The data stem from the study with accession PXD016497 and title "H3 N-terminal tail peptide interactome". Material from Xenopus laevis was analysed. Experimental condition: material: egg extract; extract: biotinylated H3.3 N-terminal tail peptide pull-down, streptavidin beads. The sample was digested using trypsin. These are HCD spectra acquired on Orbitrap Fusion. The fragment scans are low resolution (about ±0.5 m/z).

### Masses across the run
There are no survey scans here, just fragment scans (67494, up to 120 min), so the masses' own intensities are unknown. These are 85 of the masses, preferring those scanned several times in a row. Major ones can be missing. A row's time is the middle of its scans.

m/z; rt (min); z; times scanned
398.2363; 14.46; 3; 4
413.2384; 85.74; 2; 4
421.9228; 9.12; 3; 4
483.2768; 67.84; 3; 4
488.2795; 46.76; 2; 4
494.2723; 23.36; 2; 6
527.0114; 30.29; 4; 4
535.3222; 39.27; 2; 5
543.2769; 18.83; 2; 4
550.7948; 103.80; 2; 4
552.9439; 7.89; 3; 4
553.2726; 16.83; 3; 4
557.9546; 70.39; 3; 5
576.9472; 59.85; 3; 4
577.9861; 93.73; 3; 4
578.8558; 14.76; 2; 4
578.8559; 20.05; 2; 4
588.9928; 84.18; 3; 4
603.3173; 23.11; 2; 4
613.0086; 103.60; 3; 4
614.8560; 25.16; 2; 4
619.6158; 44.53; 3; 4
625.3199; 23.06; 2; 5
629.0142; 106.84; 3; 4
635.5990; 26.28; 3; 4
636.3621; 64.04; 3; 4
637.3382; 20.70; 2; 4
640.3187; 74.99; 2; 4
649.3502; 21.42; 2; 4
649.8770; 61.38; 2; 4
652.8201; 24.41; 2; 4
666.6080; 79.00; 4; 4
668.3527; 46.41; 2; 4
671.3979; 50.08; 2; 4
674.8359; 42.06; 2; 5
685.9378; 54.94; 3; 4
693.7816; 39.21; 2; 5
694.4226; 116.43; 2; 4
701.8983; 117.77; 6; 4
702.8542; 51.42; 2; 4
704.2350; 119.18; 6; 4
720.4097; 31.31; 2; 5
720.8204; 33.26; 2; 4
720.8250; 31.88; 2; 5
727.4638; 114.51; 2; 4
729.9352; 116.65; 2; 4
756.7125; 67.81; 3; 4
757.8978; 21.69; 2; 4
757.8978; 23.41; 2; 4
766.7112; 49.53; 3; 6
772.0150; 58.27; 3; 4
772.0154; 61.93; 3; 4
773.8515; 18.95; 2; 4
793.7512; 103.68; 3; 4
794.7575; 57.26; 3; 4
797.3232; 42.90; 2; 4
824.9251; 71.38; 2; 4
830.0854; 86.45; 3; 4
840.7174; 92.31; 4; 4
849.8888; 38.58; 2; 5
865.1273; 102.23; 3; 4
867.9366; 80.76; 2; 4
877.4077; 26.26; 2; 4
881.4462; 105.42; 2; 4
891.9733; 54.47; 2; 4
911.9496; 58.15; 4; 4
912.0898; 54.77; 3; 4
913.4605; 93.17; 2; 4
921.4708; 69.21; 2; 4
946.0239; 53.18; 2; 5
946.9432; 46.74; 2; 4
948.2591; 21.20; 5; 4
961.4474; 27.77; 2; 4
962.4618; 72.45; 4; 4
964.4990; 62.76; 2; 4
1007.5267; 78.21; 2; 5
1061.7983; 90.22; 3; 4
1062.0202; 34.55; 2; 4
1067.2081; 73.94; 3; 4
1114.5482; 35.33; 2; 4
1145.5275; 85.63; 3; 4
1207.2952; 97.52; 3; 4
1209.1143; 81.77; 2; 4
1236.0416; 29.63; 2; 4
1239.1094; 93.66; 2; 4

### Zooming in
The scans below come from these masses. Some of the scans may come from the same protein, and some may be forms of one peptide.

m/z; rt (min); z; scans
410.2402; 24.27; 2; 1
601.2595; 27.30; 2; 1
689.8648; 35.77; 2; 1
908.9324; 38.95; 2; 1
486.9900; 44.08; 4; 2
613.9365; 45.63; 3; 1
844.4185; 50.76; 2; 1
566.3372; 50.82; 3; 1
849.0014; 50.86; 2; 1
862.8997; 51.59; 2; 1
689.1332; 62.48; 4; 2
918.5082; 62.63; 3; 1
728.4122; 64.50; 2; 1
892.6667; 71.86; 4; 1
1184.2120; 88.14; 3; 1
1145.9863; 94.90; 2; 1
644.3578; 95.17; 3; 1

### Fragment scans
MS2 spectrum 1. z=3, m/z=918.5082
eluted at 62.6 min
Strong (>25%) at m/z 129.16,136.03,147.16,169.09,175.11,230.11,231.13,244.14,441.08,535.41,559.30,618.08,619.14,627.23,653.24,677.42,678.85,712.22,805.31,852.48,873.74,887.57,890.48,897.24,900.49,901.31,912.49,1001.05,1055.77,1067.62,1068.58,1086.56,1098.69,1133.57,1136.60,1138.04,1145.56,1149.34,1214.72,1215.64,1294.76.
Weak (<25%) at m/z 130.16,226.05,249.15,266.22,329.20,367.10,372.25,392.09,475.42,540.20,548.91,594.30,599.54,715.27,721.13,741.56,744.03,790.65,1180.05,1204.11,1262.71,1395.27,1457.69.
Proposed sequence: TQVQGIKDEAALTAIKLNDENQLLK [fairly high]
Fragment ions: y(1)+ +K (147.16), y(9)+ (1086.56), y(10)+ +K (1214.72), y(21)++ (1149.34), y(23)++ +VQ (1262.71), b(2)+ +TQ (230.11), b(3)+ +V (329.20), b(6)+ +QGI (627.23), b(13)++ (678.85), y(1)-H2O+ (129.16), y(22)-H2O++ (1204.11), b(8)-H2O+ (852.48), y(13)-H2O++ or y(20)-H2O+++ (741.56), parent-H2O+++ (912.49), y(10)+ iso1 (1215.64)

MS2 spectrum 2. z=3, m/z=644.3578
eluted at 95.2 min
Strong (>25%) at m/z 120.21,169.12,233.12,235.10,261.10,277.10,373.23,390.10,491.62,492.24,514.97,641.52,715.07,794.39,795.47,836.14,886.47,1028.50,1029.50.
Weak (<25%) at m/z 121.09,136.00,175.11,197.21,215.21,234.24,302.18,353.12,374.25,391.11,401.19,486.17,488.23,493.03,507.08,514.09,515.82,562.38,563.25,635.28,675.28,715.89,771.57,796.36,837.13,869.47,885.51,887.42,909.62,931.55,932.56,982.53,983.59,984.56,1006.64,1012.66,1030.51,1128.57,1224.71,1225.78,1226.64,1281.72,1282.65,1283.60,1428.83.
Proposed sequence: IFEIFGPVPHPFYVIR [high]
Fragment ions: y(1)+ +R (175.11), y(6)+ (794.39), y(7)+ +H (931.55), y(8)+ +P (1028.50), y(8)++ (514.97), y(10)+ +PV (1224.71), y(11)+ +G (1281.72), y(11)++ (641.52), y(12)+ +F (1428.83), y(12)++ (715.07), y(13)++ +I (771.57), y(14)++ +E (836.14), y(15)++ +F (909.62), b(2)+ +IF (261.10), b(3)+ +E (390.10), b(8)-H2O+ (885.51), b(9)-H2O+ (982.53), b(9)-H2O++ (491.62), a(2)+ (233.12), immonium F (120.21), immonium Y (136.00), y(6)+ iso1 (795.47), y(7)+ iso1 (932.56), y(8)+ iso1 (1029.50), y(11)+ iso1 (1282.65)

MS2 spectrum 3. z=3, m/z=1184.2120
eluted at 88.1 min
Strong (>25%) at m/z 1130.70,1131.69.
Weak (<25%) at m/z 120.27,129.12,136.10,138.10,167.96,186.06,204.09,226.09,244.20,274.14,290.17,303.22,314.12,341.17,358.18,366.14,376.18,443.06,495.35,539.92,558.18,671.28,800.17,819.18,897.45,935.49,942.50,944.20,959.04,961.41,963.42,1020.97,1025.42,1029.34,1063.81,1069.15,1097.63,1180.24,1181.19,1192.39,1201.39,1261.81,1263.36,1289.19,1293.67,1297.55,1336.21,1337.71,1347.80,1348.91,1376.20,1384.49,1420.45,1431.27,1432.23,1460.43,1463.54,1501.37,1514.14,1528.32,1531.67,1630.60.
Proposed sequence: (pyro)-QAMEDLEDNYVPLEEFQVEQDKVEEKEQR [fairly high]
Fragment ions: y(2)+ +QR (303.22), y(16)++ (1025.42), y(18)++ +PL (1130.70), y(19)++ +V (1180.24), y(20)++ +Y (1261.81), y(22)++ +DN (1376.20), b(3)+ +(pyro)-QAM (314.12), b(4)+ +E (443.06), b(5)+ +D (558.18), b(6)+ +L (671.28), b(7)+ +E (800.17), b(9)+ +DN (1029.34), b(10)+ +Y (1192.39), b(14)+ (1630.60), b(8)-H2O+ (897.45), immonium F (120.27), immonium Y (136.10)

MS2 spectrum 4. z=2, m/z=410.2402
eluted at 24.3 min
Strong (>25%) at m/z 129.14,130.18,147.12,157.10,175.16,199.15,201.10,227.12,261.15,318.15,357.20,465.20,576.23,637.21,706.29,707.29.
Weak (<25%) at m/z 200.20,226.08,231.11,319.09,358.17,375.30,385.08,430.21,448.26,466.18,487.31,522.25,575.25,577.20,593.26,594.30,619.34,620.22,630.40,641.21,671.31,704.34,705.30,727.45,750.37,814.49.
Proposed sequence: ILQFGNK [high]
Fragment ions: y(1)+ +K (147.12), y(2)+ +N (261.15), y(3)+ +G (318.15), y(4)+ +F (465.20), y(5)+ +Q (593.26), y(6)+ +L (706.29), b(2)+ +IL (227.12), y(1)-H2O+ (129.14), y(4)-NH3+ (448.26), y(5)-H2O+ (575.25), y(5)-NH3+ (576.23), a(2)+ (199.15), y(5)-NH3+ iso1 (577.20), y(5)+ iso1 (594.30)

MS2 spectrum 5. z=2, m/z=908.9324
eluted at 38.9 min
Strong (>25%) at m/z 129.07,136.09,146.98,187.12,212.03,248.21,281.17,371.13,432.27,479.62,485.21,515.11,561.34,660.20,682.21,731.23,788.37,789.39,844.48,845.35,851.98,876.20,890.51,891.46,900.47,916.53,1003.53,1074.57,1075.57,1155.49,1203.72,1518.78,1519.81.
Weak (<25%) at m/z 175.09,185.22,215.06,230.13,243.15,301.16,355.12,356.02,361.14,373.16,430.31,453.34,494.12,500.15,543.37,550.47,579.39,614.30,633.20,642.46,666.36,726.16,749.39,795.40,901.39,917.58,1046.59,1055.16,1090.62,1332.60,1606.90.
Proposed sequence: NPSGEEEASQGAVEALTK [high]
Fragment ions: y(1)+ +K (146.98), y(2)+ +T (248.21), y(3)+ +L (361.14), y(4)+ +A (432.27), y(5)+ +E (561.34), y(6)+ +V (660.20), y(8)+ +GA (788.37), y(9)+ +Q (916.53), y(10)+ +S (1003.53), y(11)+ +A (1074.57), y(12)+ +E (1203.72), y(13)+ +E (1332.60), y(15)+ +GE (1518.78), y(17)++ +PS (851.98), b(2)+ +NP (212.03), b(5)+ +SGE (485.21), b(6)+ +E (614.30), y(1)-H2O+ (129.07), y(2)-H2O+ (230.13), y(5)-H2O+ (543.37), y(6)-H2O+ (642.46), b(3)-H2O+ (281.17), b(7)-NH3+ (726.16), y(7)+ or y(14)++ (731.23), y(8)+ iso1 (789.39), y(11)+ iso1 (1075.57), y(15)+ iso1 (1519.81)

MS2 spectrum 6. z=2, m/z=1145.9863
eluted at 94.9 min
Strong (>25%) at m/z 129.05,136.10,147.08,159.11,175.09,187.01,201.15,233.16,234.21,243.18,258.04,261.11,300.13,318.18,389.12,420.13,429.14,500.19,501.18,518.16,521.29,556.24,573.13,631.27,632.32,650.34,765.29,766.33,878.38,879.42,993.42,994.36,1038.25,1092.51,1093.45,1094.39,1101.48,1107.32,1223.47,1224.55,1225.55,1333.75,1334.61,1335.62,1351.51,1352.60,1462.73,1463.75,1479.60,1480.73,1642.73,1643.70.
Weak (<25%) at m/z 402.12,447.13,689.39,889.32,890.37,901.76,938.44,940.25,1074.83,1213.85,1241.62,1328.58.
Proposed sequence: EMGEAMYQQMVDLDETWSK [high]
Fragment ions: y(1)+ +K (147.08), y(2)+ +S (234.21), y(3)+ +W (420.13), y(4)+ +T (521.29), y(5)+ +E (650.34), y(6)+ +D (765.29), y(7)+ +L (878.38), y(8)+ +D (993.42), y(9)+ +V (1092.51), y(10)+ +M (1223.47), y(11)+ +Q (1351.51), y(12)+ +Q (1479.60), y(13)+ +Y (1642.73), b(2)+ +EM (261.11), b(3)+ +G (318.18), b(4)+ +E (447.13), b(5)+ +A (518.16), b(8)+ +MYQ (940.25), y(1)-H2O+ (129.05), y(3)-H2O+ (402.12), b(3)-H2O+ (300.13), b(4)-H2O+ (429.14), b(5)-H2O+ (500.19), b(6)-H2O+ (631.27), a(2)+ (233.16), immonium Y (136.10), immonium W (159.11), b(5)-H2O+ iso1 (501.18), y(6)+ iso1 (766.33), y(7)+ iso1 (879.42), y(8)+ iso1 (994.36), y(9)+ iso1 (1093.45), y(10)+ iso1 (1224.55), y(11)+ iso1 (1352.60), y(12)+ iso1 (1480.73), y(13)+ iso1 (1643.70)

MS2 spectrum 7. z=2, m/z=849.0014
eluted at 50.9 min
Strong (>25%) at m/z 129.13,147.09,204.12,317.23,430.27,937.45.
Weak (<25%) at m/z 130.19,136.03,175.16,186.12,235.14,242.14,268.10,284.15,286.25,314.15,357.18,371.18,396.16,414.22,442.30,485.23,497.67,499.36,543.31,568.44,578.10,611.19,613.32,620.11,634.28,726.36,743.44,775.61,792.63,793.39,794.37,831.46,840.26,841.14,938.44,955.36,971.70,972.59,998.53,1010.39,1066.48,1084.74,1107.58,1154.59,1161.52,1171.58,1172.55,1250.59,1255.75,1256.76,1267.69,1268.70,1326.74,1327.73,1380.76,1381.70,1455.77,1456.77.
Proposed sequence: LKEAGNINNSLLILGK [high]
Fragment ions: y(1)+ +K (147.09), y(2)+ +G (204.12), y(3)+ +L (317.23), y(4)+ +I (430.27), y(5)+ +L (543.31), y(7)+ +SL (743.44), y(9)+ +NN (971.70), y(10)+ +I (1084.74), y(12)+ +GN (1255.75), y(13)+ +A (1326.74), y(14)+ +E (1455.77), y(15)++ +K (792.63), b(2)+ +LK (242.14), b(3)+ +E (371.18), b(4)+ +A (442.30), b(5)+ +G (499.36), b(6)+ +N (613.32), b(7)+ +I (726.36), b(11)+ (1154.59), b(12)+ +L (1267.69), b(13)+ +I (1380.76), y(1)-H2O+ (129.13), y(2)-H2O+ (186.12), b(9)-NH3+ (937.45), b(12)-NH3+ (1250.59), a(4)+ (414.22), parent-H2O++ (840.26), b(9)-NH3+ iso1 (938.44), y(12)+ iso1 (1256.76), b(12)+ iso1 (1268.70), y(13)+ iso1 (1327.73), b(13)+ iso1 (1381.70), y(14)+ iso1 (1456.77)

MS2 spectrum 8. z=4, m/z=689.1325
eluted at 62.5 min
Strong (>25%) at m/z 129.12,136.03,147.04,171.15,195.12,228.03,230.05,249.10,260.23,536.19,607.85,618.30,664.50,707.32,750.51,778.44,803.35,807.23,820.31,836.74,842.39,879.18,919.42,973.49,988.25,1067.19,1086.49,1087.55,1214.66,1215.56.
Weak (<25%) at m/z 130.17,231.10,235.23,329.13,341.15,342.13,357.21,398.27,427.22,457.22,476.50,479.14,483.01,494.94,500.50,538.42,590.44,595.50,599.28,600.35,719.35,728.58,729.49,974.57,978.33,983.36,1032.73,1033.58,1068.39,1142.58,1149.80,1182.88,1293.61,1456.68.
The same neutral mass as scan 1, at another charge and at about the same time. Recurring here: that scan's b(2)+, b(3)+, y(1)+, y(9)+ and y(10)+.
Proposed sequence: TQVQGIKDEAALTAIKLNDENQLLK [high]
Fragment ions: y(1)+ +K (147.04), y(2)+ +L (260.23), y(8)+ (973.49), y(9)+ +L (1086.49), y(10)+ +K (1214.66), y(10)++ (607.85), y(11)++ +I (664.50), y(13)++ +TA (750.51), y(14)++ +L (807.23), y(14)+++ (538.42), b(2)+ +TQ (230.05), b(3)+ +V (329.13), b(4)+ +Q (457.22), y(1)-H2O+ (129.12), a(6)+ (599.28), b(9)++ or y(13)+++ (500.50), y(15)++ or y(23)+++ (842.39), y(8)+ iso1 (974.57), y(9)+ iso1 (1087.55), y(10)+ iso1 (1215.56)

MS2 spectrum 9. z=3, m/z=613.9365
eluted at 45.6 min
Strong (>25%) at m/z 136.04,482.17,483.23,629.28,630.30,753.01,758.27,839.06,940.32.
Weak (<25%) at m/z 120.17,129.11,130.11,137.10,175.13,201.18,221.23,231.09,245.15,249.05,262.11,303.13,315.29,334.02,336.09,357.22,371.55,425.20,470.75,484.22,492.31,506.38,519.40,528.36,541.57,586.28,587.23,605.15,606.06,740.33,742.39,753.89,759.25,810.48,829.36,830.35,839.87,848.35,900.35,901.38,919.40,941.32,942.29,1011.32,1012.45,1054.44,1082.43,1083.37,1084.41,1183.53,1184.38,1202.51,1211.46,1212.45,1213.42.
Proposed sequence: YGDFRADDAAEFGYSR [high]
Fragment ions: y(1)+ +R (175.13), y(2)+ +S (262.11), y(3)+ +Y (425.20), y(4)+ +G (482.17), y(5)+ +F (629.28), y(5)++ (315.29), y(6)+ +E (758.27), y(7)+ +A (829.36), y(8)+ +A (900.35), y(13)++ (753.01), y(14)++ +D (810.48), y(15)++ +G (839.06), b(2)+ +YG (221.23), b(3)+ +D (336.09), b(8)+ (940.32), b(8)++ (470.75), b(9)+ +A (1011.32), b(9)++ (506.38), b(10)+ +A (1082.43), b(10)++ (541.57), b(11)+ +E (1211.46), y(2)-NH3+ (245.15), y(6)-H2O+ (740.33), immonium F (120.17), immonium Y (136.04), y(5)+ iso1 (630.30), y(6)+ iso1 (759.25), y(7)+ iso1 (830.35), b(9)+ iso1 (1012.45), b(10)+ iso1 (1083.37), b(11)+ iso1 (1212.45)

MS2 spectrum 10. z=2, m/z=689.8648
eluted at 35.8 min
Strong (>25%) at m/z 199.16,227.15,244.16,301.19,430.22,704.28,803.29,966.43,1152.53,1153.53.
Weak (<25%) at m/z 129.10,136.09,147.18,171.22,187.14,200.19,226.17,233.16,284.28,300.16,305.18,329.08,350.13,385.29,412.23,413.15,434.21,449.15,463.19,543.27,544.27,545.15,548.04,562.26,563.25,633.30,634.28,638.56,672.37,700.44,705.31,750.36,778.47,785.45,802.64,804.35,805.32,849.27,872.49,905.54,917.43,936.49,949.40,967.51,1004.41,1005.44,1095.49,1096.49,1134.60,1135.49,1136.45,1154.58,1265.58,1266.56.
Proposed sequence: LIGEYVAAQESAK [high]
Fragment ions: y(1)+ +K (147.18), y(3)+ +SA (305.18), y(4)+ +E (434.21), y(5)+ +Q (562.26), y(6)+ +A (633.30), y(7)+ +A (704.28), y(8)+ +V (803.29), y(9)+ +Y (966.43), y(10)+ +E (1095.49), y(11)+ +G (1152.53), y(12)+ +I (1265.58), b(2)+ +LI (227.15), b(3)+ +G (284.28), y(1)-H2O+ (129.10), y(5)-NH3+ (545.15), y(9)-NH3+ (949.40), y(11)-H2O+ (1134.60), a(2)+ (199.16), a(4)+ (385.29), immonium Y (136.09), y(5)+ iso1 (563.25), y(6)+ iso1 (634.28), y(7)+ iso1 (705.31), y(8)+ iso1 (804.35), y(9)+ iso1 (967.51), y(10)+ iso1 (1096.49), y(11)+ iso1 (1153.53), y(12)+ iso1 (1266.56)

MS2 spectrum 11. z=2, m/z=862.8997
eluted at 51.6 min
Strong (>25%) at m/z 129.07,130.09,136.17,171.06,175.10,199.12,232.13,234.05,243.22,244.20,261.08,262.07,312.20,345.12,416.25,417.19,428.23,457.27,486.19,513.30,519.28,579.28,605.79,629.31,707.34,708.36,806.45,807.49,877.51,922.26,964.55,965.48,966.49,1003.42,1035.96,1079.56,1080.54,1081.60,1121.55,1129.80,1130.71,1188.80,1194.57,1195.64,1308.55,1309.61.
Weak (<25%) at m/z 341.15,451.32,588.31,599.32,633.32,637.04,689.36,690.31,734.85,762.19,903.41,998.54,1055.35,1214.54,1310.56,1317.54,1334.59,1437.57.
Proposed sequence: VGMENDDSAVQYAIGR [high]
Fragment ions: y(1)+ +R (175.10), y(2)+ +G (232.13), y(3)+ +I (345.12), y(4)+ +A (416.25), y(5)+ +Y (579.28), y(6)+ +Q (707.34), y(7)+ +V (806.45), y(8)+ +A (877.51), y(9)+ +S (964.55), y(10)+ +D (1079.56), y(11)+ +D (1194.57), y(12)+ +N (1308.55), y(13)+ +E (1437.57), b(12)+ (1309.61), y(6)-H2O+ (689.36), b(5)-H2O+ (513.30), b(6)-NH3+ (629.31), a(2)+ (129.07), immonium Y (136.17), y(9)+ iso1 (965.48), b(12)+ iso1 (1310.56)

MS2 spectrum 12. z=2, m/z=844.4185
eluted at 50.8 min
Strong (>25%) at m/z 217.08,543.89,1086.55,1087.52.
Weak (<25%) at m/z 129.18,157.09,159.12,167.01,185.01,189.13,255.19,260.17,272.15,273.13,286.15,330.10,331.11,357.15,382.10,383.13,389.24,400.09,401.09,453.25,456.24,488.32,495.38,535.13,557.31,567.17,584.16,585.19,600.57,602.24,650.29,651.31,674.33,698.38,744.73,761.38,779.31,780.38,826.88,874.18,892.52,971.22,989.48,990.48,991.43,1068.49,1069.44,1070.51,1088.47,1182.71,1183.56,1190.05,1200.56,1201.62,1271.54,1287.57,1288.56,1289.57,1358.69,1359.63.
Proposed sequence: SEIASNPPLEGSFSPR [high]
Fragment ions: y(2)+ +PR (272.15), y(6)+ (650.29), y(9)+ +PLE (989.48), y(9)++ (495.38), y(10)+ +P (1086.55), y(10)++ (543.89), y(11)+ +N (1200.56), y(12)+ +S (1287.57), y(13)+ +A (1358.69), b(2)+ +SE (217.08), b(3)+ +I (330.10), b(4)+ +A (401.09), b(6)+ +SN (602.24), y(1)-H2O+ (157.09), y(2)-NH3+ (255.19), y(7)-H2O+ (761.38), y(10)-H2O+ (1068.49), y(10)-NH3+ (1069.44), y(11)-NH3+ (1183.56), b(4)-H2O+ (383.13), b(6)-H2O+ (584.16), b(6)-NH3+ (585.19), a(2)+ (189.13), y(6)+ iso1 (651.31), y(9)+ iso1 (990.48), y(10)-NH3+ iso1 (1070.51), y(10)+ iso1 (1087.52), y(11)+ iso1 (1201.62), y(12)+ iso1 (1288.56), y(13)+ iso1 (1359.63)

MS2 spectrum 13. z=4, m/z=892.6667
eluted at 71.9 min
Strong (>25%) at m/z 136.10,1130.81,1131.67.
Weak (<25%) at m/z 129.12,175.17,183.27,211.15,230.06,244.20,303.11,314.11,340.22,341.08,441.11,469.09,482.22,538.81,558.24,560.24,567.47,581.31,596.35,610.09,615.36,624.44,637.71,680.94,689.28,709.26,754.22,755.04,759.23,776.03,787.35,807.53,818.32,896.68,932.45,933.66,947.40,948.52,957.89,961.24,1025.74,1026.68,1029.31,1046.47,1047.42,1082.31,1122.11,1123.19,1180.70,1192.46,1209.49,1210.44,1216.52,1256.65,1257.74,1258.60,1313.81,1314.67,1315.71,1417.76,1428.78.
Against scan 3, this peptide measures about 17.02 Da heavier. The peaks in common include that scan's y(16)++ and y(18)++. Moved by the same mass: that scan's b(9)+ to 1046.47, b(10)+ to 1209.49.
Proposed sequence: QAMEDLEDNYVPLEEFQVEQDKVEEKEQR [high]
Fragment ions: y(1)+ +R (175.17), y(4)+ +KEQ (560.24), y(5)+ +E (689.28), y(6)+ +E (818.32), y(11)+ (1417.76), y(14)++ +FQV (896.68), y(15)++ +E (961.24), y(16)++ +E (1025.74), y(17)++ +L (1082.31), y(18)++ +P (1130.81), y(18)+++ (754.22), b(8)+ (932.45), b(9)+ +N (1046.47), b(10)+ +Y (1209.49), b(3)-NH3+ (314.11), b(5)-NH3+ (558.24), b(9)-NH3+ (1029.31), b(10)-NH3+ (1192.46), immonium Y (136.10), b(9)+ iso1 (1047.42), b(10)+ iso1 (1210.44)

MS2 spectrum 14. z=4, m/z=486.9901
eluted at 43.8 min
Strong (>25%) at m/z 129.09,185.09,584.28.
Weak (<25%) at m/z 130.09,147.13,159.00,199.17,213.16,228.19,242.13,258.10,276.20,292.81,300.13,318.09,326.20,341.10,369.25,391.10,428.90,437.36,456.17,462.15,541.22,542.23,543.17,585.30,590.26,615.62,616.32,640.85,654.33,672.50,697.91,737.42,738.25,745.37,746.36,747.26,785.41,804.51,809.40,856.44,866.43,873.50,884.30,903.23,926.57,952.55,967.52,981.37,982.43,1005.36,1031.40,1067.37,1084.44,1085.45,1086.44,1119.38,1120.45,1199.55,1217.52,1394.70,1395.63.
Proposed sequence: TLLQKMTEASSGFQM(ox)EK [medium]
Fragment ions: y(1)+ +K (147.13), y(2)+ +E (276.20), y(13)++ (745.37), y(14)++ +Q (809.40), b(5)+ (584.28), b(5)++ (292.81), b(13)+ (1394.70), b(13)++ (697.91), y(1)-H2O+ (129.09), y(2)-H2O+ (258.10), y(6)-H2O+ (737.42), y(9)-H2O+ (982.43), y(12)-H2O++ (672.50), a(3)+ (300.13), b(5)+ iso1 (585.30)

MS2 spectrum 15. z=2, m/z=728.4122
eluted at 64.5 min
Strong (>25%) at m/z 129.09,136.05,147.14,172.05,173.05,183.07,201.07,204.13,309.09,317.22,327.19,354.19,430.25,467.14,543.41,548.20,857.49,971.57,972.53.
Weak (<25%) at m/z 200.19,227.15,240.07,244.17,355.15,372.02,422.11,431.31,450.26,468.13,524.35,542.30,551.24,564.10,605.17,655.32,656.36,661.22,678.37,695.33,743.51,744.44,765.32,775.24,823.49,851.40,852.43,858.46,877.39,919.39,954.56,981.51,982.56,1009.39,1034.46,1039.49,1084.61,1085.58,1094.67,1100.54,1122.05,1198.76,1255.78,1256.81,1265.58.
Compared with scan 7, this peptide measures about 241.18 Da lighter. The peaks in common include that scan's y(2)+, y(3)+, y(4)+, y(5)+, y(7)+, y(9)+, y(10)+ and y(12)+. Shifted by that mass: that scan's b(4)+ to 201.07 (b(2)+ here), b(6)+ to 372.02 (b(4)+ here).
Proposed sequence: EAGNINNSLLILGK [high]
Fragment ions: y(1)+ +K (147.14), y(2)+ +G (204.13), y(3)+ +L (317.22), y(4)+ +I (430.25), y(5)+ +L (543.41), y(6)+ +L (656.36), y(7)+ +S (743.51), y(8)+ +N (857.49), y(9)+ +N (971.57), y(10)+ +I (1084.61), y(11)+ +N (1198.76), y(12)+ +G (1255.78), b(2)+ +EA (201.07), b(4)+ +GN (372.02), y(1)-H2O+ (129.09), y(9)-NH3+ (954.56), b(2)-H2O+ (183.07), b(3)-H2O+ (240.07), b(4)-H2O+ (354.19), b(5)-H2O+ (467.14), b(7)-H2O+ (695.33), b(10)-NH3+ (1009.39), y(4)+ iso1 (431.31), y(7)+ iso1 (744.44), y(8)+ iso1 (858.46), y(9)+ iso1 (972.53), y(10)+ iso1 (1085.58), y(12)+ iso1 (1256.81)

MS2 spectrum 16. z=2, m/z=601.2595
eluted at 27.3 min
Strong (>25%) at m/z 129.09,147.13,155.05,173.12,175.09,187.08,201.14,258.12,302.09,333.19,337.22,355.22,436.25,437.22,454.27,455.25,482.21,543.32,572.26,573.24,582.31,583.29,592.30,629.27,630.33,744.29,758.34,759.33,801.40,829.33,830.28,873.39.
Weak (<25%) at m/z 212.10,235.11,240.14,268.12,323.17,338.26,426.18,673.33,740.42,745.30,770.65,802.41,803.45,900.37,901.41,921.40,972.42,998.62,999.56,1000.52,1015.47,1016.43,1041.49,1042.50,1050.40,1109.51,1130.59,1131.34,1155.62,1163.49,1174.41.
Compared with scan 9, this peptide measures about 638.28 Da lighter. Recurring here: that scan's y(1)+, y(4)+, y(5)+, y(6)+, y(7)+ and y(8)+. Shifted by that mass: that scan's b(8)+ to 302.09 (b(3)+ here), b(11)+ to 573.24 (b(6)+ here).
Proposed sequence: ADDAAEFGYSR [high]
Fragment ions: y(1)+ +R (175.09), y(4)+ +GYS (482.21), y(5)+ +F (629.27), y(6)+ +E (758.34), y(7)+ +A (829.33), y(8)+ +A (900.37), y(9)+ +D (1015.47), y(10)+ +D (1130.59), b(2)+ +AD (187.08), b(3)+ +D (302.09), b(6)+ +AAE (573.24), b(5)-H2O+ (426.18), parent-H2O++ (592.30), y(5)+ iso1 (630.33), y(6)+ iso1 (759.33), y(7)+ iso1 (830.28), y(8)+ iso1 (901.41), y(9)+ iso1 (1016.43)

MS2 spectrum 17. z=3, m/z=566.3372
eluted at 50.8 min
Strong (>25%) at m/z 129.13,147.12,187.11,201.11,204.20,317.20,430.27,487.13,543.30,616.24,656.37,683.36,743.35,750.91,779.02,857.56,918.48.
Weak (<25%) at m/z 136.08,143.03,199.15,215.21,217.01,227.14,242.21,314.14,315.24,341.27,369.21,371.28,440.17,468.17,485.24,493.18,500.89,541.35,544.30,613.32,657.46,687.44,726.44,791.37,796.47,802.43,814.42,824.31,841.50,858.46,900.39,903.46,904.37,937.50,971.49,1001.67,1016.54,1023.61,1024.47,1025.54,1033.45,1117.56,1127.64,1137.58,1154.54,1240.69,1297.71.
The same neutral mass as scan 7, at another charge and at about the same time. Recurring here: scan 7's b(11)+, y(1)+, y(2)+, y(3)+, y(4)+, y(5)+, y(7)+ and y(9)+.
Proposed sequence: LKEAGNINNSLLILGK [high]
Fragment ions: y(1)+ +K (147.12), y(2)+ +G (204.20), y(3)+ +L (317.20), y(4)+ +I (430.27), y(5)+ +L (543.30), y(6)+ +L (656.37), y(7)+ +S (743.35), y(8)+ +N (857.56), y(9)+ +N (971.49), b(2)+ +LK (242.21), b(3)+ +E (371.28), b(6)+ +AGN (613.32), b(7)+ +I (726.44), b(11)+ (1154.54), y(1)-H2O+ (129.13), y(2)-NH3+ (187.11), b(9)-NH3+ (937.50), b(10)-H2O+ (1023.61), b(10)-NH3+ (1024.47), b(11)-NH3+ (1137.58), y(5)+ iso1 (544.30), y(6)+ iso1 (657.46), y(8)+ iso1 (858.46)

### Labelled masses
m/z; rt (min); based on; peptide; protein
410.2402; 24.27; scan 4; ILQFGNK; Kinesin-like protein (A0A8J0VK45)
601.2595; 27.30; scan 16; ADDAAEFGYSR; snd1.L
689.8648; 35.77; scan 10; LIGEYVAAQESAK; snd1.L
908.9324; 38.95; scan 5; NPSGEEEASQGAVEALTK; Kinesin-like protein (A0A8J0VK45)
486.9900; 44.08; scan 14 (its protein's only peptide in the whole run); TLLQKMTEASSGFQM(ox)EK (uncertain); RING-type E3 ubiquitin transferase (A0A974CPJ4), if the peptide is right (rests on one peptide)
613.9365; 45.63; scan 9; YGDFRADDAAEFGYSR; snd1.L
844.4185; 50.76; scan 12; SEIASNPPLEGSFSPR; snd1.L
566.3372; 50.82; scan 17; LKEAGNINNSLLILGK; Kinesin-like protein (A0A8J0VK45)
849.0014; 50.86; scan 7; LKEAGNINNSLLILGK; Kinesin-like protein (A0A8J0VK45)
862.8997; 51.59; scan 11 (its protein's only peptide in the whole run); VGMENDDSAVQYAIGR; cstf1.L (rests on one peptide)
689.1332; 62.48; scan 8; TQVQGIKDEAALTAIKLNDENQLLK; Kinesin-like protein (A0A8J0VK45)
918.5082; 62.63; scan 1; TQVQGIKDEAALTAIKLNDENQLLK; Kinesin-like protein (A0A8J0VK45)
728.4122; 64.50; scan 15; EAGNINNSLLILGK; Kinesin-like protein (A0A8J0VK45)
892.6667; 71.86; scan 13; QAMEDLEDNYVPLEEFQVEQDKVEEKEQR; Kinesin-like protein (A0A8J0VK45)
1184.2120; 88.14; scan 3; (pyro)-QAMEDLEDNYVPLEEFQVEQDKVEEKEQR; Kinesin-like protein (A0A8J0VK45)
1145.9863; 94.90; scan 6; EMGEAMYQQMVDLDETWSK; Kinesin-like protein (A0A8J0VK45)
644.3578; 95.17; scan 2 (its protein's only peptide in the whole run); IFEIFGPVPHPFYVIR; naf1.L (rests on one peptide)

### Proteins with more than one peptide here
- Scans 1, 3, 4, 5, 6, 7, 8, 13, 15 and 17: 7 peptides of Kinesin-like protein (XB5953084.L, A0A8J0VK45). These scans cover residues 344-350, 412-427, 576-594, 625-653, 665-682 and 696-720 of its 814 residues.
- Scans 9, 10, 12 and 16: 4 peptides of Staphylococcal nuclease domain-containing protein (snd1.L, A0A8J0ULR2). These scans cover residues 713-728, 871-883 and 892-907 of its 907 residues.